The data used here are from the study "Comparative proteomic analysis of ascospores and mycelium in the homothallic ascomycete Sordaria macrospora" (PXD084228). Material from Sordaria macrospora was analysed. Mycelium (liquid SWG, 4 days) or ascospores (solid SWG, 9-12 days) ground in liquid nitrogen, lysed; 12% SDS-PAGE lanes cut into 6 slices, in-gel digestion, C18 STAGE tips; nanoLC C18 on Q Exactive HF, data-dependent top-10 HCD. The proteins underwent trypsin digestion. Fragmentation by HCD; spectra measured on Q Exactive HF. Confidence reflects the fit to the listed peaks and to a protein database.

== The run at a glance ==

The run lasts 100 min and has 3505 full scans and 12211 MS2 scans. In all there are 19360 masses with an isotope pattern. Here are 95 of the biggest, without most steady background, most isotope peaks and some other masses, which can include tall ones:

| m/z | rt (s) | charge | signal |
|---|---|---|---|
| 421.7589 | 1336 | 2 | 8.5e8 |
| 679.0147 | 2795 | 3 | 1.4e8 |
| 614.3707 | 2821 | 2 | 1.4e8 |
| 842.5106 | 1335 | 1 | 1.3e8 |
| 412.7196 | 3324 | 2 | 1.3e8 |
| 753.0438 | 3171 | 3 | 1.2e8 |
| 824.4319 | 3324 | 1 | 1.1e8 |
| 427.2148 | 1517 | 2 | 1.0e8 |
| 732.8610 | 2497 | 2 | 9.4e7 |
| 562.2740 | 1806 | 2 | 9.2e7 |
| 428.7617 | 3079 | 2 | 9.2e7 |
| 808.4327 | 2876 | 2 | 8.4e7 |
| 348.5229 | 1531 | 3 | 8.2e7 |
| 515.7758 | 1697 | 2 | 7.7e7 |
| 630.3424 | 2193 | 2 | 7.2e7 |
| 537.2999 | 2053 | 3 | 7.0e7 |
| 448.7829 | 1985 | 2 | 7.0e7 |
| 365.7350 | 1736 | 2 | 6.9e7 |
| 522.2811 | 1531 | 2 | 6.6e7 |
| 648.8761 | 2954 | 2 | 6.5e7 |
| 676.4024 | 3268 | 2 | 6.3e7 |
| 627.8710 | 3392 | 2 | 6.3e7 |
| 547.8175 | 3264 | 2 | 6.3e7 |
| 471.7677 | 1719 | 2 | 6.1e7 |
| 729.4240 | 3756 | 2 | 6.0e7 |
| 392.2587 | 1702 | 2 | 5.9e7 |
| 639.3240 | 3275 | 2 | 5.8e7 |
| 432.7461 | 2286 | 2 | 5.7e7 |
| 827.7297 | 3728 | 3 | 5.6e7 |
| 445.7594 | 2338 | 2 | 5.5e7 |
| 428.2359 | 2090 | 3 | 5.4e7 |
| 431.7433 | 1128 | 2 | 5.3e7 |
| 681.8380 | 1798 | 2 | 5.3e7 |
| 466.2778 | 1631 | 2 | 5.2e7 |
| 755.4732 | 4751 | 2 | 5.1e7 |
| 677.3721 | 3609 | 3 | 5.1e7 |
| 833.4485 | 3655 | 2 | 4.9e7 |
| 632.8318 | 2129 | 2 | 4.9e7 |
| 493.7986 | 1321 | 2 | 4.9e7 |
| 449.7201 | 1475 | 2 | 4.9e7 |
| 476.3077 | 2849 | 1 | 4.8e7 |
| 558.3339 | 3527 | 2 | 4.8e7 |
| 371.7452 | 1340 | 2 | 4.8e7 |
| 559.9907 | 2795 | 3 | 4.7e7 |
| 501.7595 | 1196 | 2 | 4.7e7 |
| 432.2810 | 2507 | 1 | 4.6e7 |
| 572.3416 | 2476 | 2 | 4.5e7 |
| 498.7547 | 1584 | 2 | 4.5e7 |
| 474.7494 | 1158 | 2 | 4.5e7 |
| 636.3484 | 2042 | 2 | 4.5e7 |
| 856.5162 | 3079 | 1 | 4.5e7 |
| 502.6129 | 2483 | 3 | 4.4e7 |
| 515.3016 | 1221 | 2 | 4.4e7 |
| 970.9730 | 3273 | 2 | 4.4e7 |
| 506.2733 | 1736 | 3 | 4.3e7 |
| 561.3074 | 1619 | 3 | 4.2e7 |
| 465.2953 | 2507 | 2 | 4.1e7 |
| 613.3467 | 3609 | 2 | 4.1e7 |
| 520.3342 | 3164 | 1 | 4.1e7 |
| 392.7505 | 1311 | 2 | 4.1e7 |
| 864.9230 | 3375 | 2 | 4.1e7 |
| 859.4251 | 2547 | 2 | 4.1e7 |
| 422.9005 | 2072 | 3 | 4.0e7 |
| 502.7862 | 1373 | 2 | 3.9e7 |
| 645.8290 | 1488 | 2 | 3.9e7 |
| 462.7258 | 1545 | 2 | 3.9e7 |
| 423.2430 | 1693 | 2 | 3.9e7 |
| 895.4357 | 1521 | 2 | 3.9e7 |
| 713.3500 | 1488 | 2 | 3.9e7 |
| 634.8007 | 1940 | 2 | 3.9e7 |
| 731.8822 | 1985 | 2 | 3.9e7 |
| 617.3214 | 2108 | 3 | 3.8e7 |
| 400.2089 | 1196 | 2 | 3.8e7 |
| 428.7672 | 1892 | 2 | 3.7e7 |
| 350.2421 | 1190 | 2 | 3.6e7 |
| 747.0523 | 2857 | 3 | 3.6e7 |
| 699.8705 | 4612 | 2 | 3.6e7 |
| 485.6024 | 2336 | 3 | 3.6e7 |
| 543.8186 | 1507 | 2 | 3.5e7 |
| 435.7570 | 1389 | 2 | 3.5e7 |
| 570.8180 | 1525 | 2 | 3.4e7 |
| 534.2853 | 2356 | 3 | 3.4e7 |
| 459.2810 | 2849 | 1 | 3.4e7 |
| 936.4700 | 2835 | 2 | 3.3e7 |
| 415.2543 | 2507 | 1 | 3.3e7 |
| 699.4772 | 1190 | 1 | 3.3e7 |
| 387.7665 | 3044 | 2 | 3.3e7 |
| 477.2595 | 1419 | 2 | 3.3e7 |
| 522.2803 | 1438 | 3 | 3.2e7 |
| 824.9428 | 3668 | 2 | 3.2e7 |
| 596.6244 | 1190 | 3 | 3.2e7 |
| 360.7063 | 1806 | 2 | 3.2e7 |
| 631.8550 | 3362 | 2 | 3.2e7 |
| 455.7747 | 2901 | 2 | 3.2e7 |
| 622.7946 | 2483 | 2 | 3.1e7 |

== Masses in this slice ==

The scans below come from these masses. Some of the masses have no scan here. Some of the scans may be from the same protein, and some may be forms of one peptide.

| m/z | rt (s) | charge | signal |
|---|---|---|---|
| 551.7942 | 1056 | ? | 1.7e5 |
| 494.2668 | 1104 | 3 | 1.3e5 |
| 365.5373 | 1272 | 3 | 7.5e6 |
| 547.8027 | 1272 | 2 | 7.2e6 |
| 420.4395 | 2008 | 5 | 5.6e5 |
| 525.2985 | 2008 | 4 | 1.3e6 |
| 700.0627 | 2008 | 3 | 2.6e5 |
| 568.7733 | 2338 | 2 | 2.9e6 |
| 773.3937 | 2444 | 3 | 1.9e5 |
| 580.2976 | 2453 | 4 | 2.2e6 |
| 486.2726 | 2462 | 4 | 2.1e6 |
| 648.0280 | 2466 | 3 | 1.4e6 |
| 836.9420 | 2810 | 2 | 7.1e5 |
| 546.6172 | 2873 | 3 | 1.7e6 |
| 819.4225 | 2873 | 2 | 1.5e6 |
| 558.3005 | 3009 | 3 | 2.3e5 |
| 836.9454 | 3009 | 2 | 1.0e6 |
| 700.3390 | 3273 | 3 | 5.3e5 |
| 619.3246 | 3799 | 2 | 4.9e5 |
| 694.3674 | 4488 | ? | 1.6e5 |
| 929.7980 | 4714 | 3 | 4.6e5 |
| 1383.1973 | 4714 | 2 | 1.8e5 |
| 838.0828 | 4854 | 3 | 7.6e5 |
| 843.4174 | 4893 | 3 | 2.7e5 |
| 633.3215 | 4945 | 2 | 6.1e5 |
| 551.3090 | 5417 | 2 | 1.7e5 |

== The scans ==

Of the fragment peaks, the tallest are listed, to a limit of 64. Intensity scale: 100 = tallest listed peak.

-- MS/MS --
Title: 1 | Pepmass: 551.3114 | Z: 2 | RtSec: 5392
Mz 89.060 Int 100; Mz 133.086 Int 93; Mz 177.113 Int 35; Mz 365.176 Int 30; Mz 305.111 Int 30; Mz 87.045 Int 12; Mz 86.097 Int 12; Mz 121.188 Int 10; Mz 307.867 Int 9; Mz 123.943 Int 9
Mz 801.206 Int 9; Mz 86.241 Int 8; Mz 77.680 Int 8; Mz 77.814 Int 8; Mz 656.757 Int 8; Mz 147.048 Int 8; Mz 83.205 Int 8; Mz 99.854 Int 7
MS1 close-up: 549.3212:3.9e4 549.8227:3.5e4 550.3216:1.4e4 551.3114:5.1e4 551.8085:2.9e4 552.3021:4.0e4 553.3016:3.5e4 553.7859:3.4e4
Explained peaks: no assignments
Shortlist: no confident match

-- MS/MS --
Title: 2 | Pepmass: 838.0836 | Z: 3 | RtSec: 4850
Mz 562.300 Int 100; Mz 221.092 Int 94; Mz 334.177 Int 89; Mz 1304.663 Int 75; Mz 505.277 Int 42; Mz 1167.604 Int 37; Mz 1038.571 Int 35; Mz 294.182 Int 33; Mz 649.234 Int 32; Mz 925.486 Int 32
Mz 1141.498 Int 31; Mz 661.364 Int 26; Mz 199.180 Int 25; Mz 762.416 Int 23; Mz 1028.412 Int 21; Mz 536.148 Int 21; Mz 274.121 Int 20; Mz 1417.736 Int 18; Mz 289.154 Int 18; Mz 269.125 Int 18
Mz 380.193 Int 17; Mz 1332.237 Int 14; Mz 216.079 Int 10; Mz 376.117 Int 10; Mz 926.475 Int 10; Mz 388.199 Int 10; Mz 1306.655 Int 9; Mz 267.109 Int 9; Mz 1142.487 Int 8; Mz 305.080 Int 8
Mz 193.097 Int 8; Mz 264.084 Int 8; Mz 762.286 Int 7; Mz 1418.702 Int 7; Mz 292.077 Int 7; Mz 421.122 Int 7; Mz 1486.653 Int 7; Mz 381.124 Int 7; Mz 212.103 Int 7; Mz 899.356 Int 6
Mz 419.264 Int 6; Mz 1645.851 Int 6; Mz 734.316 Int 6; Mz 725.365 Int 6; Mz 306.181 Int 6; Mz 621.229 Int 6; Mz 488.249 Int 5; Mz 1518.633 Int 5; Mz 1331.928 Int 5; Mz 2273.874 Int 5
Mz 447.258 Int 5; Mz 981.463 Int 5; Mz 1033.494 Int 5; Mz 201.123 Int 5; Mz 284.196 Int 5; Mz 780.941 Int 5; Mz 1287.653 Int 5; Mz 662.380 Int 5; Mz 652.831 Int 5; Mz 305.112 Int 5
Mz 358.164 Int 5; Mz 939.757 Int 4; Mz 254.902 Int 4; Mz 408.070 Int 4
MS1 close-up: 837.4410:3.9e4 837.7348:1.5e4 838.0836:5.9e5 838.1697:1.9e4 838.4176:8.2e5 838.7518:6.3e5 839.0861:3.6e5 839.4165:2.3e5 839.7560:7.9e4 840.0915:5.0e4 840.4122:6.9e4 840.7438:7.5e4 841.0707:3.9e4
Explained peaks: 193.097 a2, 201.123 internal TV, 212.103 internal PN, 221.092 b2, 264.084 internal C[+57.0215]M-CO, 267.109 internal HE, 269.125 internal GPN, 274.121 internal IC[+57.0215], 284.196 internal GII, 292.077 internal C[+57.0215]M, 294.182 y2, 306.181 a3, 334.177 b3, 358.164 internal EDL, 376.117 internal MED, 380.193 internal IHE, 419.264 a4, 421.122 internal C[+57.0215]ME, 447.258 b4, 488.249 y4-NH3, 505.277 y4, 536.148 internal C[+57.0215]MED, 562.300 y5, 652.831 y11^2, 661.364 y6, 762.416 y7, 925.486 y8, 1033.494 y17^2, 1038.571 y9, 1167.604 y10, 1287.653 y11-NH3, 1304.663 y11, 1417.736 y12, 1645.851 y14
Shortlist:
1. YGIIC[+57.0215]MEDLIHEIYTVGPNFK [99%]
From: 60S ribosomal protein L7 (SMACR_02108, A0A8S8ZG88)

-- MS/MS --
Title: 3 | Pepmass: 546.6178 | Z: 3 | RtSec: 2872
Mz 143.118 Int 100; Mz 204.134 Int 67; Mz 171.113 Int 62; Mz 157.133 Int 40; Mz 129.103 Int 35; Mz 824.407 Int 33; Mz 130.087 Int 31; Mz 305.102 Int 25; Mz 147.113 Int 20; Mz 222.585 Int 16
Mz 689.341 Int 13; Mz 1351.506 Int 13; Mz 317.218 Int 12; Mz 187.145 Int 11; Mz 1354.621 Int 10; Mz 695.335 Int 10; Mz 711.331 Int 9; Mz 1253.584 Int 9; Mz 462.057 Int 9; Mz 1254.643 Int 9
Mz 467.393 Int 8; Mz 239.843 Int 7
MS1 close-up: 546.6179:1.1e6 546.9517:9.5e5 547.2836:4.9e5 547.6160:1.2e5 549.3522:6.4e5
Explained peaks: 129.103 y1-H2O, 130.087 y1-NH3, 143.118 a2, 147.113 y1, 171.113 b2, 204.134 y2, 317.218 y3, 711.331 y6, 824.407 y7, 1253.584 y11, 1354.621 y12
Shortlist:
1. VALTDNSIIEENLGK plus a sodium ion in place of a proton (+21.982 Da), site not determined [90%]
From: 60S ribosomal protein L7 (SMACR_02108, A0A8S8ZG88)

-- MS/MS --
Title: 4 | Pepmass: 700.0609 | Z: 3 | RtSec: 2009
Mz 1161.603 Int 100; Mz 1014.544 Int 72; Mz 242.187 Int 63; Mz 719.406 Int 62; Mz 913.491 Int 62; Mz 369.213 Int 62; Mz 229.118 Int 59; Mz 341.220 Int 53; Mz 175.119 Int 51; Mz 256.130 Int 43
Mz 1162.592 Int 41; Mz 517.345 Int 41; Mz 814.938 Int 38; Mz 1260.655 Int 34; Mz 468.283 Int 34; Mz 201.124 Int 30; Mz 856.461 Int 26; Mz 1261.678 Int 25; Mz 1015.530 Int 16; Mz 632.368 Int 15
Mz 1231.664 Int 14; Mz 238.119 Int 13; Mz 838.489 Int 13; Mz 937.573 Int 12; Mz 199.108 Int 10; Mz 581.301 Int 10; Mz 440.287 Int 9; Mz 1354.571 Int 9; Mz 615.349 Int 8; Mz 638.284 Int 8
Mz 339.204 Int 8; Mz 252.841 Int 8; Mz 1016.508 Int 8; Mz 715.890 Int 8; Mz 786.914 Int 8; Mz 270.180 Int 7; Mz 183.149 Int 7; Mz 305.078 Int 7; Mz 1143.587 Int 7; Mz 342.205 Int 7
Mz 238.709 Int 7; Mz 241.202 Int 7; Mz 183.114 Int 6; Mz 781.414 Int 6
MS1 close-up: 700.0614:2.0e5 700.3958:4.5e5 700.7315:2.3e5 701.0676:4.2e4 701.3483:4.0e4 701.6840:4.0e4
Explained peaks: 175.119 y1, 199.108 internal PT, 201.124 a2, 229.118 b2, 238.119 internal PTG-H2O, 242.187 internal LK, 256.130 internal PTG, 270.180 internal GLV, 342.205 b3, 369.213 internal PTGL, 440.287 internal LKPT, 468.283 internal PTGLV, 517.345 y4, 581.301 y10^2, 615.349 y5-NH3, 632.368 y5, 715.890 y13^2, 719.406 y6, 814.938 y15^2, 838.489 b8, 856.461 y7, 913.491 y8, 937.573 b9, 1014.544 y9, 1143.587 y10-H2O, 1161.603 y10, 1260.655 y11
Shortlist:
1. LDLKPTGLVFTGHSDTLKR [99%]
From: CS domain-containing protein (SMACR_02474, A0A8S8ZKS4)

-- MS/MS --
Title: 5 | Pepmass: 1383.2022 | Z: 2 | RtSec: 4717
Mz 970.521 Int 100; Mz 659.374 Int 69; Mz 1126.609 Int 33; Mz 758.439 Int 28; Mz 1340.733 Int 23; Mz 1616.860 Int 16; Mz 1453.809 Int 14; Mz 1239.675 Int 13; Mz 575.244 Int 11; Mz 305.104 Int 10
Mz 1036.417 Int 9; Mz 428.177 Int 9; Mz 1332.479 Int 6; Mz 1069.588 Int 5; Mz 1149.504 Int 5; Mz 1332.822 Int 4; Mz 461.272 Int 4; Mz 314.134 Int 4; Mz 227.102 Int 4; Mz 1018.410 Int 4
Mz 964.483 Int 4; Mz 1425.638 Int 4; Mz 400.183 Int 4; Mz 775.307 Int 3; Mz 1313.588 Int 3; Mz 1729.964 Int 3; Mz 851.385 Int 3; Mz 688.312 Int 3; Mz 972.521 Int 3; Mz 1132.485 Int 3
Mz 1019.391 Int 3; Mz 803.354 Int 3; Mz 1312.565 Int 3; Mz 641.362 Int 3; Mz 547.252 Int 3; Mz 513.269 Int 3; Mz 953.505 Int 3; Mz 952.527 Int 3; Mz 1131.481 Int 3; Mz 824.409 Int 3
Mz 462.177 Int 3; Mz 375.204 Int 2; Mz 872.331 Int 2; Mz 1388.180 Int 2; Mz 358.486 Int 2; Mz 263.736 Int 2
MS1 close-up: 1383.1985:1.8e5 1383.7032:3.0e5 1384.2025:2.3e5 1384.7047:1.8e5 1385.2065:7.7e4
Explained peaks: 227.102 internal PE, 314.134 internal TDP, 375.204 internal NFI, 400.183 internal PTSN, 428.177 internal PESN, 461.272 y4, 462.177 b5, 575.244 internal PESNF, 641.362 y6-H2O, 659.374 y6, 758.439 y7, 775.307 b8, 872.331 b9-NH3, 952.527 y9-H2O, 953.505 y9-NH3, 970.521 y9, 1018.410 b10-H2O, 1019.391 b10-NH3, 1036.417 b10, 1069.588 y10, 1126.609 y11, 1131.481 b11-H2O, 1132.485 b11-NH3, 1149.504 b11, 1239.675 y12, 1312.565 b12, 1340.733 y13, 1425.638 b13, 1453.809 y14, 1616.860 y15, 1729.964 y16
Shortlist:
1. SSATDPESNFIYLTIGVPDVPTSNLK [99%]
From: CS domain-containing protein (SMACR_02474, A0A8S8ZKS4)

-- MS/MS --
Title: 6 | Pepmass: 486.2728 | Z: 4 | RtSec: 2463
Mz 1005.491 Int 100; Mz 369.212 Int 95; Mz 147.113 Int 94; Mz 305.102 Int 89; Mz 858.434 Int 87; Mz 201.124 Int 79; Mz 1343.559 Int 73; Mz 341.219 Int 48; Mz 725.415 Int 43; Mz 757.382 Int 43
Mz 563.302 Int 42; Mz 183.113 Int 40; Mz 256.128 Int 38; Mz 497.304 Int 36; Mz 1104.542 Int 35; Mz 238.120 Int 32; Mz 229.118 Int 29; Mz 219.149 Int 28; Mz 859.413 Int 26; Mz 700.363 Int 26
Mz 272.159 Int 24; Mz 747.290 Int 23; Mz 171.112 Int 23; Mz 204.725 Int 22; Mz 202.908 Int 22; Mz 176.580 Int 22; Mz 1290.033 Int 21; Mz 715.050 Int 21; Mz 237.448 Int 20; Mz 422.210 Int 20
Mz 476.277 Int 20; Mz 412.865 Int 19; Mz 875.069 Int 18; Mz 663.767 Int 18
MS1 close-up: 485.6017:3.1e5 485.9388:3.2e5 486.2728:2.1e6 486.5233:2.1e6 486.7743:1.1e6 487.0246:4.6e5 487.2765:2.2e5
Compared with scan 4, this peptide measures about 156.10 Da lighter. The peaks in common include that scan's b2. Moved by the same mass: scan 4's y5 to 476.277 (y4 here), y6 to 563.302 (y5 here), y7 to 700.363 (y6 here), y8 to 757.382 (y7 here), y9 to 858.434 (y8 here).
Explained peaks: 147.113 y1, 171.112 internal GL, 201.124 a2, 229.118 b2, 238.120 internal PTG-H2O, 256.128 internal PTG, 272.159 internal TGL, 369.212 internal PTGL, 476.277 y4, 563.302 y5, 700.363 y6, 725.415 b7, 757.382 y7, 858.434 y8, 1005.491 y9
Shortlist:
1. LDLKPTGLVFTGHSDTLK [99%]
From: CS domain-containing protein (SMACR_02474, A0A8S8ZKS4)

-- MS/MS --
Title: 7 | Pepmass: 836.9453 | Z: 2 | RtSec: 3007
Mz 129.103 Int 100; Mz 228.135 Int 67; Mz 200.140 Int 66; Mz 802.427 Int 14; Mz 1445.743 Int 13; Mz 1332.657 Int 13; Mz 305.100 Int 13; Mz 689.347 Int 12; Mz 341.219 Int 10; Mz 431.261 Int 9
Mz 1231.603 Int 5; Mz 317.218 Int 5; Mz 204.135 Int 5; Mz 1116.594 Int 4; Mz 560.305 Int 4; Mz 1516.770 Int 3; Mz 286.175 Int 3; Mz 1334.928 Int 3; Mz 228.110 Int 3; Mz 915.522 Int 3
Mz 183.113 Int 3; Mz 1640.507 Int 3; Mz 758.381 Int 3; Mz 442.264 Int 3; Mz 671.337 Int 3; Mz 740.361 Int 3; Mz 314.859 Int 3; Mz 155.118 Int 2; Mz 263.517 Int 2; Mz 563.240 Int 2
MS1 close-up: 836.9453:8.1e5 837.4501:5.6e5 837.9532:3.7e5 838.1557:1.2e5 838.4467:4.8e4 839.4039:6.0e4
Explained peaks: 129.103 a1, 200.140 a2, 204.135 y2, 228.135 b2, 286.175 internal ALT, 317.218 y3, 341.219 b3, 431.261 y4, 442.264 b4, 560.305 y5, 671.337 b6, 689.347 y6, 740.361 b7-H2O, 758.381 b7, 802.427 y7, 915.522 y8, 1116.594 y10, 1231.603 y11, 1332.657 y12, 1445.743 y13, 1516.770 y14
Shortlist:
1. [+57.0215]-VALTDNSIIEENLGK [85%]
From: 60S ribosomal protein L7 (SMACR_02108, A0A8S8ZG88)

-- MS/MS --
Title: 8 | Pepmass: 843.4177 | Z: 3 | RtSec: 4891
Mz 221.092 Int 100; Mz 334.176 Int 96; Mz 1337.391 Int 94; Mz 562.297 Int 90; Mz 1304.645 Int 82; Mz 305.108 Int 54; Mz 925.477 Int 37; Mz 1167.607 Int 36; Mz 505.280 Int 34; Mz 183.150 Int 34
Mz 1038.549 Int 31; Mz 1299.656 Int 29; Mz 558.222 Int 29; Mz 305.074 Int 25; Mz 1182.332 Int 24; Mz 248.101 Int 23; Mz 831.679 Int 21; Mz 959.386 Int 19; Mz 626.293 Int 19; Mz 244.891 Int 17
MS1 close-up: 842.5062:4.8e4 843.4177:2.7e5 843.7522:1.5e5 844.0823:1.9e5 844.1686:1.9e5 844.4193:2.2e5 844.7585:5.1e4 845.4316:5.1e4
Against scan 2, the neutral mass is about 16.00 Da heavier. Recurring here: scan 2's b2, b3, y4, y5, y8, y9, y10 and y11.
Explained peaks: 221.092 b2, 334.176 b3, 505.280 y4, 562.297 y5, 925.477 y8, 1038.549 y9, 1167.607 y10, 1304.645 y11
Shortlist:
1. YGIIC[+57.0215]M[+15.9949]EDLIHEIYTVGPNFK [90%]
From: 60S ribosomal protein L7 (SMACR_02108, A0A8S8ZG88)

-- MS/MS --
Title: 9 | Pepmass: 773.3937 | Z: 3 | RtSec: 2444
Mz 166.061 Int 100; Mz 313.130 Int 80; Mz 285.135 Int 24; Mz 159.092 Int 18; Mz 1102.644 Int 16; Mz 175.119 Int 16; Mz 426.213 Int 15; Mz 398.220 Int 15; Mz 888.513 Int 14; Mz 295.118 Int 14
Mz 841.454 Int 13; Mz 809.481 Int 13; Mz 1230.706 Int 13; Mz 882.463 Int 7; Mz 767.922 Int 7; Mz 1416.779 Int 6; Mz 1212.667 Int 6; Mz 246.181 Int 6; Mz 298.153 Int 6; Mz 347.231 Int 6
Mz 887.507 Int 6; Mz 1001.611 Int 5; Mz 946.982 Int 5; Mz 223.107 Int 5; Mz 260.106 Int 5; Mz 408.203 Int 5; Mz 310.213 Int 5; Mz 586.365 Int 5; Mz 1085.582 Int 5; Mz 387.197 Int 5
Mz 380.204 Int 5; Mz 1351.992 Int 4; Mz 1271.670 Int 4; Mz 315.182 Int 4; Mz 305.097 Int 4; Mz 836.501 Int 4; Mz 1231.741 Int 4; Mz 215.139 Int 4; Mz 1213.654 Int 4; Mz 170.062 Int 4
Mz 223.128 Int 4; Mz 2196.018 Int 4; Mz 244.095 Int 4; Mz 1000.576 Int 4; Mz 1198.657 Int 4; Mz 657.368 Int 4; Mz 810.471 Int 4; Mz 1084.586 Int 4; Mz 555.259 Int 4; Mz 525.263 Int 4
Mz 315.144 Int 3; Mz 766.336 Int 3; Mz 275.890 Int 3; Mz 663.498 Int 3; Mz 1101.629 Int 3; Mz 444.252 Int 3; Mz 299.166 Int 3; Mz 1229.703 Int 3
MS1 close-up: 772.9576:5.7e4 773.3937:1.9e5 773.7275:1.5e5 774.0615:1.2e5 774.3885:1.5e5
Explained peaks: 166.061 b1, 175.119 y1, 244.095 internal EGG, 285.135 a2, 295.118 b2-H2O, 313.130 b2, 398.220 a3, 408.203 b3-H2O, 426.213 b3, 555.259 b4, 586.365 y5, 767.922 y13^2, 836.501 y7, 882.463 y16^2, 946.982 y17^2
Shortlist:
1. [+27.9949]-HFIEGGDLGNREEHINALIR [40%]
From: 60S ribosomal protein L7 (SMACR_02108, A0A8S8ZG88), if the peptide is right

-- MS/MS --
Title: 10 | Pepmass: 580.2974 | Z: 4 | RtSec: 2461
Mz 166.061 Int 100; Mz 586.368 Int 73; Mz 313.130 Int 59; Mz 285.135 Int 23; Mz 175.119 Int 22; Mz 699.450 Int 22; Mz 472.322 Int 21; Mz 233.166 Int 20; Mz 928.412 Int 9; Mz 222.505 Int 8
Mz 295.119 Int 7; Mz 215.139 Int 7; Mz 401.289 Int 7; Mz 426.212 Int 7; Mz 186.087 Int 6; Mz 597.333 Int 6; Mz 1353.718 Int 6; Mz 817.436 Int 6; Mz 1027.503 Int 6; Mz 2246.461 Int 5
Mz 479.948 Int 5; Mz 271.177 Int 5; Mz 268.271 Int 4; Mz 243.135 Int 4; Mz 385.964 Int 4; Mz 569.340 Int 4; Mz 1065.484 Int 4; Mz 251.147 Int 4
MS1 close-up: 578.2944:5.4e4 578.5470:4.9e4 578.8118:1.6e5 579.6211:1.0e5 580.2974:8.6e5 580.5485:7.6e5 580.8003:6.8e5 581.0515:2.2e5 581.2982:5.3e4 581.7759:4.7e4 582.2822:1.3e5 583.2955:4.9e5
Explained peaks: 166.061 b1, 175.119 y1, 186.087 internal NA, 215.139 internal IE-CO, 243.135 internal IE, 271.177 y2-NH3, 285.135 a2, 295.119 b2-H2O, 313.130 b2, 401.289 y3, 426.212 b3, 472.322 y4, 569.340 y5-NH3, 586.368 y5, 699.450 y6
Shortlist:
1. [+27.9949]-HFIEGGDLGNREEHINALIR [40%]
From: 60S ribosomal protein L7 (SMACR_02108, A0A8S8ZG88), if the peptide is right

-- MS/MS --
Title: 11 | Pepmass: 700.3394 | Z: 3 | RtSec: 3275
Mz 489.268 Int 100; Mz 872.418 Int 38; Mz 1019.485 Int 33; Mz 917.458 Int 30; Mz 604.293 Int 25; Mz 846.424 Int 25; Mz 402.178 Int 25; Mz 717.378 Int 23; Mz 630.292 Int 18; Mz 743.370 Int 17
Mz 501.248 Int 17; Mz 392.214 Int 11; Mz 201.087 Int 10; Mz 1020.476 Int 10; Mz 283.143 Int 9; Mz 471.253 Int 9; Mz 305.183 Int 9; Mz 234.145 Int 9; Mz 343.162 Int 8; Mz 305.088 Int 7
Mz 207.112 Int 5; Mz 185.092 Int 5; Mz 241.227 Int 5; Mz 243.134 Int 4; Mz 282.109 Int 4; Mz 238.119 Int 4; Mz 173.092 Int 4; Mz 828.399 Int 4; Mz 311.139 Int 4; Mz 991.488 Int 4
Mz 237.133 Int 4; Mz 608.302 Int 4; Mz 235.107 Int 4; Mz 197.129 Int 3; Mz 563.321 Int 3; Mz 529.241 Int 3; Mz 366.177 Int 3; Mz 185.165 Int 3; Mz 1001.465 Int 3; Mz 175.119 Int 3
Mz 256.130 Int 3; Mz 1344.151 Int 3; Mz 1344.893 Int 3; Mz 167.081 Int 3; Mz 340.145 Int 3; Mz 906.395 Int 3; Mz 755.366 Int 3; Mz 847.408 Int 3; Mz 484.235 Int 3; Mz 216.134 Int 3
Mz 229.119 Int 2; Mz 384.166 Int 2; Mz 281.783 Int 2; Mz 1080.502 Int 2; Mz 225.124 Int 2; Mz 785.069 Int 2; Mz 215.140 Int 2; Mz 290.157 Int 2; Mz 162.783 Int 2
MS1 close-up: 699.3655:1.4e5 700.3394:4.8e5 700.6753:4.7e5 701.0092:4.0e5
Explained peaks: 167.081 internal PS-H2O, 173.092 internal AE-CO, 185.092 internal PS, 201.087 internal AE, 207.112 internal YA-CO, 215.140 internal EL-CO, 216.134 y2-H2O, 225.124 internal EL-H2O, 229.119 internal VE, 234.145 y2, 235.107 internal YA, 237.133 internal HV, 238.119 internal PSA-H2O, 243.134 internal EL, 256.130 internal PSA, 283.143 internal FY-CO, 305.183 y3, 311.139 internal FY, 343.162 internal PSAS, 366.177 internal HVE, 384.166 b3-H2O, 392.214 y4, 402.178 b3, 471.253 y5-H2O, 489.268 y5, 501.248 b4, 529.241 internal YHVE, 604.293 y6, 630.292 b5, 717.378 y7, 743.370 b6, 846.424 y8, 872.418 b7, 917.458 y9, 991.488 a8, 1001.465 b8-H2O, 1019.485 b8
Shortlist:
1. TYHVELEFYAEIDPSASK [99%]
From: CS domain-containing protein (SMACR_02474, A0A8S8ZKS4)

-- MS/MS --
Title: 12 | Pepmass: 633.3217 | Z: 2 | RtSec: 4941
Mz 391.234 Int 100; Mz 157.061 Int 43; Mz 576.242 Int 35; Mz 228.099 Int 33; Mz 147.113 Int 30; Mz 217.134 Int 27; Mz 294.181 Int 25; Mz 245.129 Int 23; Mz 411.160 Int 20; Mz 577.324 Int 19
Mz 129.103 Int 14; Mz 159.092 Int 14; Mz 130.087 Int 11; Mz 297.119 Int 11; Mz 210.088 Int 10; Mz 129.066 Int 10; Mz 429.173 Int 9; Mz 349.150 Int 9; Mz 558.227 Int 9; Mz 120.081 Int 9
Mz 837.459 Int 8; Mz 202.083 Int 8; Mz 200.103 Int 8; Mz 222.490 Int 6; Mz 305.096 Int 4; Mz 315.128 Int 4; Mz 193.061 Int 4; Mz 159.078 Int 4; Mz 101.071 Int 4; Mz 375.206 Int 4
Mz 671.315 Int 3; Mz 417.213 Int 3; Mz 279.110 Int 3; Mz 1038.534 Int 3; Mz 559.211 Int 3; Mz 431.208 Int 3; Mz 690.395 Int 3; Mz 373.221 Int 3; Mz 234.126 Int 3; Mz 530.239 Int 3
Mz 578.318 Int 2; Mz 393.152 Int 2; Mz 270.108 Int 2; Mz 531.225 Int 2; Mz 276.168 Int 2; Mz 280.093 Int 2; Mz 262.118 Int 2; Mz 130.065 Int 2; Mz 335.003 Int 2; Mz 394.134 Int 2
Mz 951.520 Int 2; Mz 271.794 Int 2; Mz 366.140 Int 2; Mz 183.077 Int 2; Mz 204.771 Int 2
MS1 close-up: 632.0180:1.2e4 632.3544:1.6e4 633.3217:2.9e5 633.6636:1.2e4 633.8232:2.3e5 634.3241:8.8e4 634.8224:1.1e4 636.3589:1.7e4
Explained peaks: 101.071 immonium Q, 120.081 immonium F, 129.066 a1, 129.103 y1-H2O, 130.087 y1-NH3, 147.113 y1, 157.061 b1, 159.078 internal AS, 159.092 immonium W, 200.103 a2, 202.083 internal SN, 210.088 b2-H2O, 217.134 internal PF-CO, 228.099 b2, 234.126 internal NF-CO, 245.129 internal PF, 262.118 internal NF, 276.168 y2-H2O, 294.181 y2, 297.119 b3-H2O, 315.128 b3, 349.150 internal SNF, 373.221 y3-H2O, 391.234 y3, 411.160 b4-H2O, 429.173 b4, 431.208 internal WPF, 558.227 b5-H2O, 559.211 b5-NH3, 576.242 b5, 671.315 b6-H2O, 690.395 y5, 837.459 y6, 951.520 y7, 1038.534 y8
Shortlist:
1. [+27.9949]-QASNFLWPFK [90%]
From: 60S ribosomal protein L7 (SMACR_02108, A0A8S8ZG88)

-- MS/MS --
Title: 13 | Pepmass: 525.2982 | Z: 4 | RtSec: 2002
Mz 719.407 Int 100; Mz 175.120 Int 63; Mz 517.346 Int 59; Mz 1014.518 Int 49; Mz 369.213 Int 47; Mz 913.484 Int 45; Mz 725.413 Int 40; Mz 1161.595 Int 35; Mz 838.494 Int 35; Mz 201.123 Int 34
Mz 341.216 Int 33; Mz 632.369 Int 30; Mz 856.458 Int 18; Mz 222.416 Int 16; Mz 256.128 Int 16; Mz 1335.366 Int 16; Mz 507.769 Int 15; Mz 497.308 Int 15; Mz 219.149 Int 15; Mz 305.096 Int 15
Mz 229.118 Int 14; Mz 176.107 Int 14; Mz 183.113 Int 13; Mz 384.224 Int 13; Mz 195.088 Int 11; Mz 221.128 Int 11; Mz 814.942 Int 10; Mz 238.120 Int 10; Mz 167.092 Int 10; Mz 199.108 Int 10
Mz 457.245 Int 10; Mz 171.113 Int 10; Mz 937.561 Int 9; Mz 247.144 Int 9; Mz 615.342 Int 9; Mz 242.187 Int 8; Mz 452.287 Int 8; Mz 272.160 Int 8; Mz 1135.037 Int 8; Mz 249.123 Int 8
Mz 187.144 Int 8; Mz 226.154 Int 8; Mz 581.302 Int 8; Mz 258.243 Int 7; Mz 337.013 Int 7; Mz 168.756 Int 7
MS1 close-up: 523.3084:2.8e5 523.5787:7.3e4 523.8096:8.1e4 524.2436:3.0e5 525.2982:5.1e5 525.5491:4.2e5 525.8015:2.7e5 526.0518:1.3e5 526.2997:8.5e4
The same neutral mass as scan 4, in a different charge state and at about the same time. Shared peaks include that scan's y4, y5, y6, y7, y8, y10, y10^2 and y15^2.
Explained peaks: 167.092 internal GH-CO, 171.113 internal GL, 175.120 y1, 195.088 internal GH, 199.108 internal PT, 201.123 a2, 219.149 internal VF-CO, 221.128 internal FT-CO, 226.154 internal KP, 229.118 b2, 238.120 internal PTG-H2O, 242.187 internal LK, 247.144 internal VF, 249.123 internal FT, 256.128 internal PTG, 272.160 internal TGL, 369.213 internal PTGL, 384.224 internal KPTG, 452.287 b4-H2O, 457.245 y8^2, 507.769 y9^2, 517.346 y4, 581.302 y10^2, 615.342 y5-NH3, 632.369 y5, 719.407 y6, 725.413 b7, 814.942 y15^2, 838.494 b8, 856.458 y7, 913.484 y8, 937.561 b9, 1014.518 y9, 1161.595 y10
Shortlist:
1. LDLKPTGLVFTGHSDTLKR [99%]
From: CS domain-containing protein (SMACR_02474, A0A8S8ZKS4)

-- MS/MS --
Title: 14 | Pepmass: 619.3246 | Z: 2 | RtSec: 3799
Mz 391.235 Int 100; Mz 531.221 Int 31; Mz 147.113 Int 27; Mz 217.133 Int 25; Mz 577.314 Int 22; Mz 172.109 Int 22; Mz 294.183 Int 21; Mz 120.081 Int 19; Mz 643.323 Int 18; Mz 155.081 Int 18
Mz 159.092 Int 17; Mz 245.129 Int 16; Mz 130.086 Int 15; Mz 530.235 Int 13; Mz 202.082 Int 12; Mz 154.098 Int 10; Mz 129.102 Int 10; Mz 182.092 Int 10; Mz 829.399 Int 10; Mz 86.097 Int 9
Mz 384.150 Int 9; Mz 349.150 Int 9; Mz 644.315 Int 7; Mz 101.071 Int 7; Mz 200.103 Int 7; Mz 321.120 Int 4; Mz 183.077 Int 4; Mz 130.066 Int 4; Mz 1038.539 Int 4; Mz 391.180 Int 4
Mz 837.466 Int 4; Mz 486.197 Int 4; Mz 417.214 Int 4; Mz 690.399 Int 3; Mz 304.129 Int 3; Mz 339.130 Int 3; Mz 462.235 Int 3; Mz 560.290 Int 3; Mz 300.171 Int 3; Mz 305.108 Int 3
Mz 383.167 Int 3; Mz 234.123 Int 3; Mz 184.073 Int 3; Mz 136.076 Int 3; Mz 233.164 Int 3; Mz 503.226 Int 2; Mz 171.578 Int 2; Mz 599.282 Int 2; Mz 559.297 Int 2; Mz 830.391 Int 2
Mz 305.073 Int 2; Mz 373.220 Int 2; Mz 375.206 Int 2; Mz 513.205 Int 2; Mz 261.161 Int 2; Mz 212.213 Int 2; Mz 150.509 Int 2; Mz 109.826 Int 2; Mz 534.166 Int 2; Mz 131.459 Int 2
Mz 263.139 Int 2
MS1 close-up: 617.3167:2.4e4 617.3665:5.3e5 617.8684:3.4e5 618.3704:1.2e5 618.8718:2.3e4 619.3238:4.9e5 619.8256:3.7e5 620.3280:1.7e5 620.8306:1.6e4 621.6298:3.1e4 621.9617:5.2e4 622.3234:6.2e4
Compared with scan 12, this peptide measures about 27.99 Da lighter. Recurring here: scan 12's y1, y2, y3, y5, y6 and y8. Shifted by that mass: that scan's b2 to 200.103.
Explained peaks: 86.097 immonium L/I, 101.071 a1, 120.081 immonium F, 129.102 y1-H2O, 130.086 y1-NH3, 147.113 y1, 159.092 immonium W, 172.109 a2, 182.092 b2-H2O, 183.077 b2-NH3, 184.073 internal SN-H2O, 200.103 b2, 202.082 internal SN, 217.133 internal PF-CO, 233.164 internal FL-CO, 245.129 internal PF, 261.161 internal FL, 294.183 y2, 300.171 internal LW, 349.150 internal SNF, 375.206 internal NFL, 383.167 b4-H2O, 384.150 b4-NH3, 391.235 y3, 462.235 internal SNFL, 530.235 b5-H2O, 531.221 b5-NH3, 560.290 y4-NH3, 577.314 y4, 643.323 b6-H2O, 690.399 y5, 829.399 b7-H2O, 830.391 b7-NH3, 837.466 y6, 1038.539 y8
Shortlist:
1. QASNFLWPFK [99%]
From: 60S ribosomal protein L7 (SMACR_02108, A0A8S8ZG88)

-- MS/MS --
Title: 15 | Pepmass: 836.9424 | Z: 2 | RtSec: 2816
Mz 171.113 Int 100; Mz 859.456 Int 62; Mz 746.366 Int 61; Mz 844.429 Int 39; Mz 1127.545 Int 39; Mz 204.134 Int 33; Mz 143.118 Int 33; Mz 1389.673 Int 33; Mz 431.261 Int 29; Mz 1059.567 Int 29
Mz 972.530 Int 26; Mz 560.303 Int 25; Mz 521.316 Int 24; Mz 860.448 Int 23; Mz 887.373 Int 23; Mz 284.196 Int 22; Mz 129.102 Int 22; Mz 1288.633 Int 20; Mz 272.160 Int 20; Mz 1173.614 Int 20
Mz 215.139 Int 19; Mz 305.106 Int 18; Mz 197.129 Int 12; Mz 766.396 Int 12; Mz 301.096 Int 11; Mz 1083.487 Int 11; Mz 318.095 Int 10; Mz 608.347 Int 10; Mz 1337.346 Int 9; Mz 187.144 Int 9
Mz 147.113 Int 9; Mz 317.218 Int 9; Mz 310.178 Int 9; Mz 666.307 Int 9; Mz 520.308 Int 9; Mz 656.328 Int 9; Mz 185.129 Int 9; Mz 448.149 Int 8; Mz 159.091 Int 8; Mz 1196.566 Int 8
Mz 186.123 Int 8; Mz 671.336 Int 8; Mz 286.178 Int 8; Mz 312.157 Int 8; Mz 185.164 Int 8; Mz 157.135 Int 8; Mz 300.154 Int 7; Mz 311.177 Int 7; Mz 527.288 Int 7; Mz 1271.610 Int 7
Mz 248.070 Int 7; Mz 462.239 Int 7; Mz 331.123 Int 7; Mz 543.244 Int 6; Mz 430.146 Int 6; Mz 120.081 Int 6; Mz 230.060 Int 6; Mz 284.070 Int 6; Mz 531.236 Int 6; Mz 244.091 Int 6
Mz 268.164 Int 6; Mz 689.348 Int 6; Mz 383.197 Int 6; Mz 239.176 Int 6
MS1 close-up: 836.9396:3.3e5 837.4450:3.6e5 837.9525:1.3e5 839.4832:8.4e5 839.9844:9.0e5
The same precursor as scan 7, but 3 min earlier. A modification may sit on another residue here, which would move the fragments between the two sites. Shared peaks include scan 7's y2, y3, y4 and y5.
Explained peaks: 129.102 y1-H2O, 143.118 a2, 147.113 y1, 157.135 internal AL-CO, 171.113 b2, 185.129 internal AL, 186.123 y2-H2O, 187.144 internal LT-CO, 197.129 internal LT-H2O, 204.134 y2, 215.139 internal LT, 244.091 internal EN, 268.164 internal ALT-H2O, 272.160 internal IE[+57.0215]-CO, 284.196 b3, 286.178 internal ALT, 300.154 internal IE[+57.0215], 317.218 y3, 331.123 internal TDN, 431.261 y4, 543.244 internal IE[+57.0215]EN, 560.303 y5, 746.366 y6, 859.456 y7, 972.530 y8, 1059.567 y9, 1173.614 y10, 1271.610 y11-NH3, 1288.633 y11, 1389.673 y12
Shortlist:
1. VALTDNSIIE[+57.0215]ENLGK [70%]
From: 60S ribosomal protein L7 (SMACR_02108, A0A8S8ZG88), if the peptide is right

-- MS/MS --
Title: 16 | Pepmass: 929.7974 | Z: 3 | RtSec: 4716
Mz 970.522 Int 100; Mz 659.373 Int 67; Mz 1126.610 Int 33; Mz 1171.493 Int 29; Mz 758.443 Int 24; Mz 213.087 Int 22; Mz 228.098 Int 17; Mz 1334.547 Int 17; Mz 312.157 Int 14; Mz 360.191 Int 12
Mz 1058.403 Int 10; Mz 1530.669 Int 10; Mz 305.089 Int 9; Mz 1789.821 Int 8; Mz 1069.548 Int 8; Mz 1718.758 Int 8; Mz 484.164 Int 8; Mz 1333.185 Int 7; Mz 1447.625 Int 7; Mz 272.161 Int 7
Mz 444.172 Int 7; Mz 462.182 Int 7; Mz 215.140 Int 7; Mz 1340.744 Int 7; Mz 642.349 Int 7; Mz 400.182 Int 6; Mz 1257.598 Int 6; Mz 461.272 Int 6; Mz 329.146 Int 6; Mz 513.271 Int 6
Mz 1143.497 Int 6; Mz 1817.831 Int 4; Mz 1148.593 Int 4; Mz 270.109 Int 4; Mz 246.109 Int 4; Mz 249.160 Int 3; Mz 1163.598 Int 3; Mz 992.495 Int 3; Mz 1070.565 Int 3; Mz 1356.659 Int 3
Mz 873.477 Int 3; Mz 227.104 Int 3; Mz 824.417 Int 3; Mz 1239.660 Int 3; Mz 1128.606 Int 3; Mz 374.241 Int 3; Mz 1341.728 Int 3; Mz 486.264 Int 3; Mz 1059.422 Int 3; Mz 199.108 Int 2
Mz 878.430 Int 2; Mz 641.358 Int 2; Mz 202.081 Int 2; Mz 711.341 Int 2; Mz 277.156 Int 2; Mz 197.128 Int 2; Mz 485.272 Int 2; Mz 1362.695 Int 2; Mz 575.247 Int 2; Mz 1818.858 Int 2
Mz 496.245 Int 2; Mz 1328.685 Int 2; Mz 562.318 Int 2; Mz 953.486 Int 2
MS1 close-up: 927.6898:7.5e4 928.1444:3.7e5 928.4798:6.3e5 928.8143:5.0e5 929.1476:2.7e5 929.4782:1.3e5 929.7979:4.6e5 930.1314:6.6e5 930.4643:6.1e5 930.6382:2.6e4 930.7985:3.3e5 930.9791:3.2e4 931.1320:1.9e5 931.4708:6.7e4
Relative to scan 5, the neutral mass is about 21.98 Da heavier. The peaks in common include that scan's b5, y4, y6, y7, y9, y11 and y13. Moved by the same mass: scan 5's b10 to 1058.403, b11 to 1171.493, b12 to 1334.547, b13 to 1447.625.
Explained peaks: 197.128 internal VP, 199.108 internal PT, 202.081 internal SN, 213.087 internal DP, 215.140 internal LT, 228.098 b3-H2O, 246.109 b3, 249.160 internal IY-CO, 272.161 internal TIG, 277.156 internal IY, 312.157 internal VPD, 329.146 b4-H2O, 374.241 y3, 400.182 internal PTSN, 444.172 b5-H2O, 461.272 y4, 462.182 b5, 513.271 internal PTSNL, 562.318 y5, 641.358 y6-H2O, 642.349 y6-NH3, 659.373 y6, 758.443 y7, 873.477 y8, 953.486 y9-NH3, 970.522 y9, 1058.403 b10, 1126.610 y11, 1143.497 a11, 1163.598 y21^2, 1171.493 b11, 1334.547 b12, 1340.744 y13, 1447.625 b13, 1530.669 b14-H2O, 1718.758 b16, 1817.831 b17
Shortlist:
1. SSATDPESNFIYLTIGVPDVPTSNLK and a sodium ion in place of a proton (+21.982 Da), position not fixed by the fragments [90%]
From: CS domain-containing protein (SMACR_02474, A0A8S8ZKS4)

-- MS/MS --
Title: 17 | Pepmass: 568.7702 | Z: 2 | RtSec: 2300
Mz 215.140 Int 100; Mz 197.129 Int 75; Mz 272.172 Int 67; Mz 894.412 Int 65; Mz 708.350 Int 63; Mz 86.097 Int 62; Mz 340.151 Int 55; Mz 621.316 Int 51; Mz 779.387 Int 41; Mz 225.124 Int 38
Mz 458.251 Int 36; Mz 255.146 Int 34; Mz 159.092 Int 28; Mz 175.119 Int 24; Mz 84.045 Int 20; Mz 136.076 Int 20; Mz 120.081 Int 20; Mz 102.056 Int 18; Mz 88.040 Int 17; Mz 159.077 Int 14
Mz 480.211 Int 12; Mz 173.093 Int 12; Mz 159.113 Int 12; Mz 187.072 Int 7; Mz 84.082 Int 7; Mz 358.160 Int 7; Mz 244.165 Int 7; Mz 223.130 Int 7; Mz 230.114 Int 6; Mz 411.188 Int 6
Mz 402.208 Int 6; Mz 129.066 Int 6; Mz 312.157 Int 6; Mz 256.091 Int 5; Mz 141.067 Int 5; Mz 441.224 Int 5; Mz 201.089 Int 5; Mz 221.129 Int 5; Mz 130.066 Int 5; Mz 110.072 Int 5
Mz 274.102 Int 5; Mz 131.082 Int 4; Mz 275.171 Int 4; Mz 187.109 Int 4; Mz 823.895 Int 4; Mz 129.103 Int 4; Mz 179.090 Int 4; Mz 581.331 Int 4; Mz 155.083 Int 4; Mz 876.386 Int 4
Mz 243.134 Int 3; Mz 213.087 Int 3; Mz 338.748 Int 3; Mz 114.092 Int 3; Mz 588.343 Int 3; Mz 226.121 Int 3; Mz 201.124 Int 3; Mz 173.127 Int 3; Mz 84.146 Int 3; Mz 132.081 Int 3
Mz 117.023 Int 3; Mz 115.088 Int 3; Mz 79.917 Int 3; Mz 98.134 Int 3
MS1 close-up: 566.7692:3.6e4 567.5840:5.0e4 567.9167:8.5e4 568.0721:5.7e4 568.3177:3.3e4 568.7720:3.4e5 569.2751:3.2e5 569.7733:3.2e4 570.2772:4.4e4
Explained peaks: 84.045 immonium E-H2O, 86.097 immonium L/I, 88.040 immonium D, 102.056 a1, 131.082 internal AS-CO, 136.076 immonium Y, 141.067 internal AS-H2O, 159.077 internal AS, 159.092 immonium W, 175.119 y1, 187.072 internal DA, 215.140 a2, 225.124 b2-H2O, 243.134 b2, 255.146 y2-NH3, 256.091 internal DAS-H2O, 272.172 y2, 274.102 internal DAS, 340.151 b3-H2O, 358.160 b3, 411.188 b4-H2O, 441.224 y3-NH3, 458.251 y3, 621.316 y4, 708.350 y5, 779.387 y6, 894.412 y7
Shortlist:
1. ELDASYWPR [90%]
From: CS domain-containing protein (SMACR_02474, A0A8S8ZKS4)

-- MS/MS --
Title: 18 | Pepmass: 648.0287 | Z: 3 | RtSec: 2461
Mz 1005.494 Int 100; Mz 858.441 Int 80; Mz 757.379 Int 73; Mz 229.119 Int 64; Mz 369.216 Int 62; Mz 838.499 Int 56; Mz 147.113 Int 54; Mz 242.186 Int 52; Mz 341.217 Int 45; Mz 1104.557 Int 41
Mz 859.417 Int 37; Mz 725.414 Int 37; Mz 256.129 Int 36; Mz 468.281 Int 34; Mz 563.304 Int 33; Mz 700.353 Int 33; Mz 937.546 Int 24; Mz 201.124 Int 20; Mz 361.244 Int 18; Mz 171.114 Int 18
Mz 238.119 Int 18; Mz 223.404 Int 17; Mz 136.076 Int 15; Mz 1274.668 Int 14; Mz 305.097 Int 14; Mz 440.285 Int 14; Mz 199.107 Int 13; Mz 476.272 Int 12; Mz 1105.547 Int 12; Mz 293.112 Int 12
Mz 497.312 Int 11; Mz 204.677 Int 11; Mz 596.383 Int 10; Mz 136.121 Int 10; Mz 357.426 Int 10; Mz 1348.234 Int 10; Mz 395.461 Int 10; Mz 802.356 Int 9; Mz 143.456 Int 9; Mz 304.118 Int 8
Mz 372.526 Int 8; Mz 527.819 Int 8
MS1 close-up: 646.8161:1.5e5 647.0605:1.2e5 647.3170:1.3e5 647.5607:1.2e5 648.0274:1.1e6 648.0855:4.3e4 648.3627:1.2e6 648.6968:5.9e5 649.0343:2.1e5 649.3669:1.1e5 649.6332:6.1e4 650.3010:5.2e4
The same neutral mass as scan 6, in a different charge state and at about the same time. Shared peaks include that scan's b7, y1, y4, y5, y6, y7, y8 and y9.
Explained peaks: 147.113 y1, 171.114 internal GL, 199.107 internal PT, 201.124 a2, 229.119 b2, 238.119 internal PTG-H2O, 242.186 y2-H2O, 256.129 internal PTG, 361.244 y3, 440.285 internal LKPT, 468.281 internal PTGLV, 476.272 y4, 563.304 y5, 700.353 y6, 725.414 b7, 757.379 y7, 838.499 b8, 858.441 y8, 1005.494 y9, 1104.557 y10, 1274.668 y12
Shortlist:
1. LDLKPTGLVFTGHSDTLK [99%]
From: CS domain-containing protein (SMACR_02474, A0A8S8ZKS4)

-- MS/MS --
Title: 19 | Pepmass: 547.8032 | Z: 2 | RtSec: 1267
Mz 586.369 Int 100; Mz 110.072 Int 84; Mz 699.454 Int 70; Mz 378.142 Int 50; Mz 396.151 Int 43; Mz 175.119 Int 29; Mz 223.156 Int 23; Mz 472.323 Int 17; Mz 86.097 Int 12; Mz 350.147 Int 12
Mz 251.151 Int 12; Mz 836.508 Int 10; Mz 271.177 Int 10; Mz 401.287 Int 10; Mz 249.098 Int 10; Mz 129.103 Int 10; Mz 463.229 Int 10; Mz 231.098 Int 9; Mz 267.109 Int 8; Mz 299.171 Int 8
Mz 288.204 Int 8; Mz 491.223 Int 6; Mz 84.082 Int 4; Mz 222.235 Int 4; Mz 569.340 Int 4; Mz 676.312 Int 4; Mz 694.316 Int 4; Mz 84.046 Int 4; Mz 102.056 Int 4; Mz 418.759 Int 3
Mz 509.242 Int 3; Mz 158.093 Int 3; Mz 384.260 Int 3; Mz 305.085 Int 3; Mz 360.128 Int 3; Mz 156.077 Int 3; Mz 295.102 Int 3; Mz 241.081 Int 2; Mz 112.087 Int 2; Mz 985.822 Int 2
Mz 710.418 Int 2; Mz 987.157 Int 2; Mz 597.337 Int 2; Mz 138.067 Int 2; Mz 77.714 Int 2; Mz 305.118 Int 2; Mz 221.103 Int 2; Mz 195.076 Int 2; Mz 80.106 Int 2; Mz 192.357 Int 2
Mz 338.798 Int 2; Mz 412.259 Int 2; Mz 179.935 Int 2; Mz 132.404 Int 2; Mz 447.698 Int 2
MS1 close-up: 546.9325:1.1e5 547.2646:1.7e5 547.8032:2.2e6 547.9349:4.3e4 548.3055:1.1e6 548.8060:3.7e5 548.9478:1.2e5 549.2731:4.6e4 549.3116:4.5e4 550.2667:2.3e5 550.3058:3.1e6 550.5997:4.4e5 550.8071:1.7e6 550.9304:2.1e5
Explained peaks: 84.046 immonium E-H2O, 86.097 immonium L/I, 102.056 a1, 110.072 immonium H, 112.087 immonium R-NH3, 158.093 y1-NH3, 175.119 y1, 223.156 internal HI-CO, 231.098 a2, 241.081 b2-H2O, 249.098 internal EH-H2O, 251.151 internal HI, 267.109 internal EH, 271.177 y2-NH3, 288.204 y2, 299.171 internal INA, 378.142 b3-H2O, 384.260 y3-NH3, 396.151 b3, 401.287 y3, 412.259 internal INAL, 418.759 y7^2, 472.323 y4, 491.223 b4-H2O, 509.242 b4, 569.340 y5-NH3, 586.369 y5, 676.312 b6-H2O, 694.316 b6, 699.454 y6, 836.508 y7
Shortlist:
1. EEHINALIR [99%]
From: 60S ribosomal protein L7 (SMACR_02108, A0A8S8ZG88)

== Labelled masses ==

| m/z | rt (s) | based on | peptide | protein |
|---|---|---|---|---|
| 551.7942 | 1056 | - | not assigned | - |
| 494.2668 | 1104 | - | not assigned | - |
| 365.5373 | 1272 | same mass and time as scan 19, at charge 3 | EEHINALIR | 60S ribosomal protein L7 (A0A8S8ZG88) |
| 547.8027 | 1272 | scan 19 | EEHINALIR | 60S ribosomal protein L7 (A0A8S8ZG88) |
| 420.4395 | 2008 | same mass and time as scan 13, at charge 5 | LDLKPTGLVFTGHSDTLKR | CS domain-containing protein (A0A8S8ZKS4) |
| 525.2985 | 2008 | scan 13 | LDLKPTGLVFTGHSDTLKR | CS domain-containing protein (A0A8S8ZKS4) |
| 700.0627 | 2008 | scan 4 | LDLKPTGLVFTGHSDTLKR | CS domain-containing protein (A0A8S8ZKS4) |
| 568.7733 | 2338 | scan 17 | ELDASYWPR | CS domain-containing protein (A0A8S8ZKS4) |
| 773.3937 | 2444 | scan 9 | [+27.9949]-HFIEGGDLGNREEHINALIR (only a guess) | 60S ribosomal protein L7 (A0A8S8ZG88), if the peptide is right |
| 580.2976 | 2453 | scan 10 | [+27.9949]-HFIEGGDLGNREEHINALIR (only a guess) | 60S ribosomal protein L7 (A0A8S8ZG88), if the peptide is right |
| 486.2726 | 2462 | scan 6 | LDLKPTGLVFTGHSDTLK | CS domain-containing protein (A0A8S8ZKS4) |
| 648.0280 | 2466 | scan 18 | LDLKPTGLVFTGHSDTLK | CS domain-containing protein (A0A8S8ZKS4) |
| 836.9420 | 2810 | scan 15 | VALTDNSIIE[+57.0215]ENLGK (uncertain) | 60S ribosomal protein L7 (A0A8S8ZG88), if the peptide is right |
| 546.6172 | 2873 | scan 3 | VALTDNSIIEENLGK with a sodium ion in place of a proton (+21.982 Da) (unlocalised) | 60S ribosomal protein L7 (A0A8S8ZG88) |
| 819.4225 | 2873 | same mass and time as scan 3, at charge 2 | VALTDNSIIEENLGK + a sodium ion in place of a proton (+21.982 Da) (site open) | 60S ribosomal protein L7 (A0A8S8ZG88) |
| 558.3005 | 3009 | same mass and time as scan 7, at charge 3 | [+57.0215]-VALTDNSIIEENLGK | 60S ribosomal protein L7 (A0A8S8ZG88) |
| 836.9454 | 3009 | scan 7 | [+57.0215]-VALTDNSIIEENLGK | 60S ribosomal protein L7 (A0A8S8ZG88) |
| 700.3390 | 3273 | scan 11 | TYHVELEFYAEIDPSASK | CS domain-containing protein (A0A8S8ZKS4) |
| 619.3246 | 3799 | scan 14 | QASNFLWPFK | 60S ribosomal protein L7 (A0A8S8ZG88) |
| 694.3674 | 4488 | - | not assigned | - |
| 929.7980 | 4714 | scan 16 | SSATDPESNFIYLTIGVPDVPTSNLK with a sodium ion in place of a proton (+21.982 Da); the site is not settled | CS domain-containing protein (A0A8S8ZKS4) |
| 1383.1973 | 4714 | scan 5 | SSATDPESNFIYLTIGVPDVPTSNLK | CS domain-containing protein (A0A8S8ZKS4) |
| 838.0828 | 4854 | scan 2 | YGIIC[+57.0215]MEDLIHEIYTVGPNFK | 60S ribosomal protein L7 (A0A8S8ZG88) |
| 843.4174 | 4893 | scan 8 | YGIIC[+57.0215]M[+15.9949]EDLIHEIYTVGPNFK | 60S ribosomal protein L7 (A0A8S8ZG88) |
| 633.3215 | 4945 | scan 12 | [+27.9949]-QASNFLWPFK | 60S ribosomal protein L7 (A0A8S8ZG88) |
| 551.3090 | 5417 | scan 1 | not assigned | - |

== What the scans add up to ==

- Scans 2, 3, 7, 8, 12, 14 and 19: 4 peptides of 60S ribosomal protein L7 (SMACR_02108, A0A8S8ZG88). These scans cover residues 166-211 and 237-245 of its 248 residues. Scans 9, 10 and 15 may belong here too.
- Scans 4, 5, 6, 11, 13, 16, 17 and 18: 5 peptides of CS domain-containing protein (SMACR_02474, A0A8S8ZKS4). These scans cover residues 15-77 and 93-101 of its 221 residues.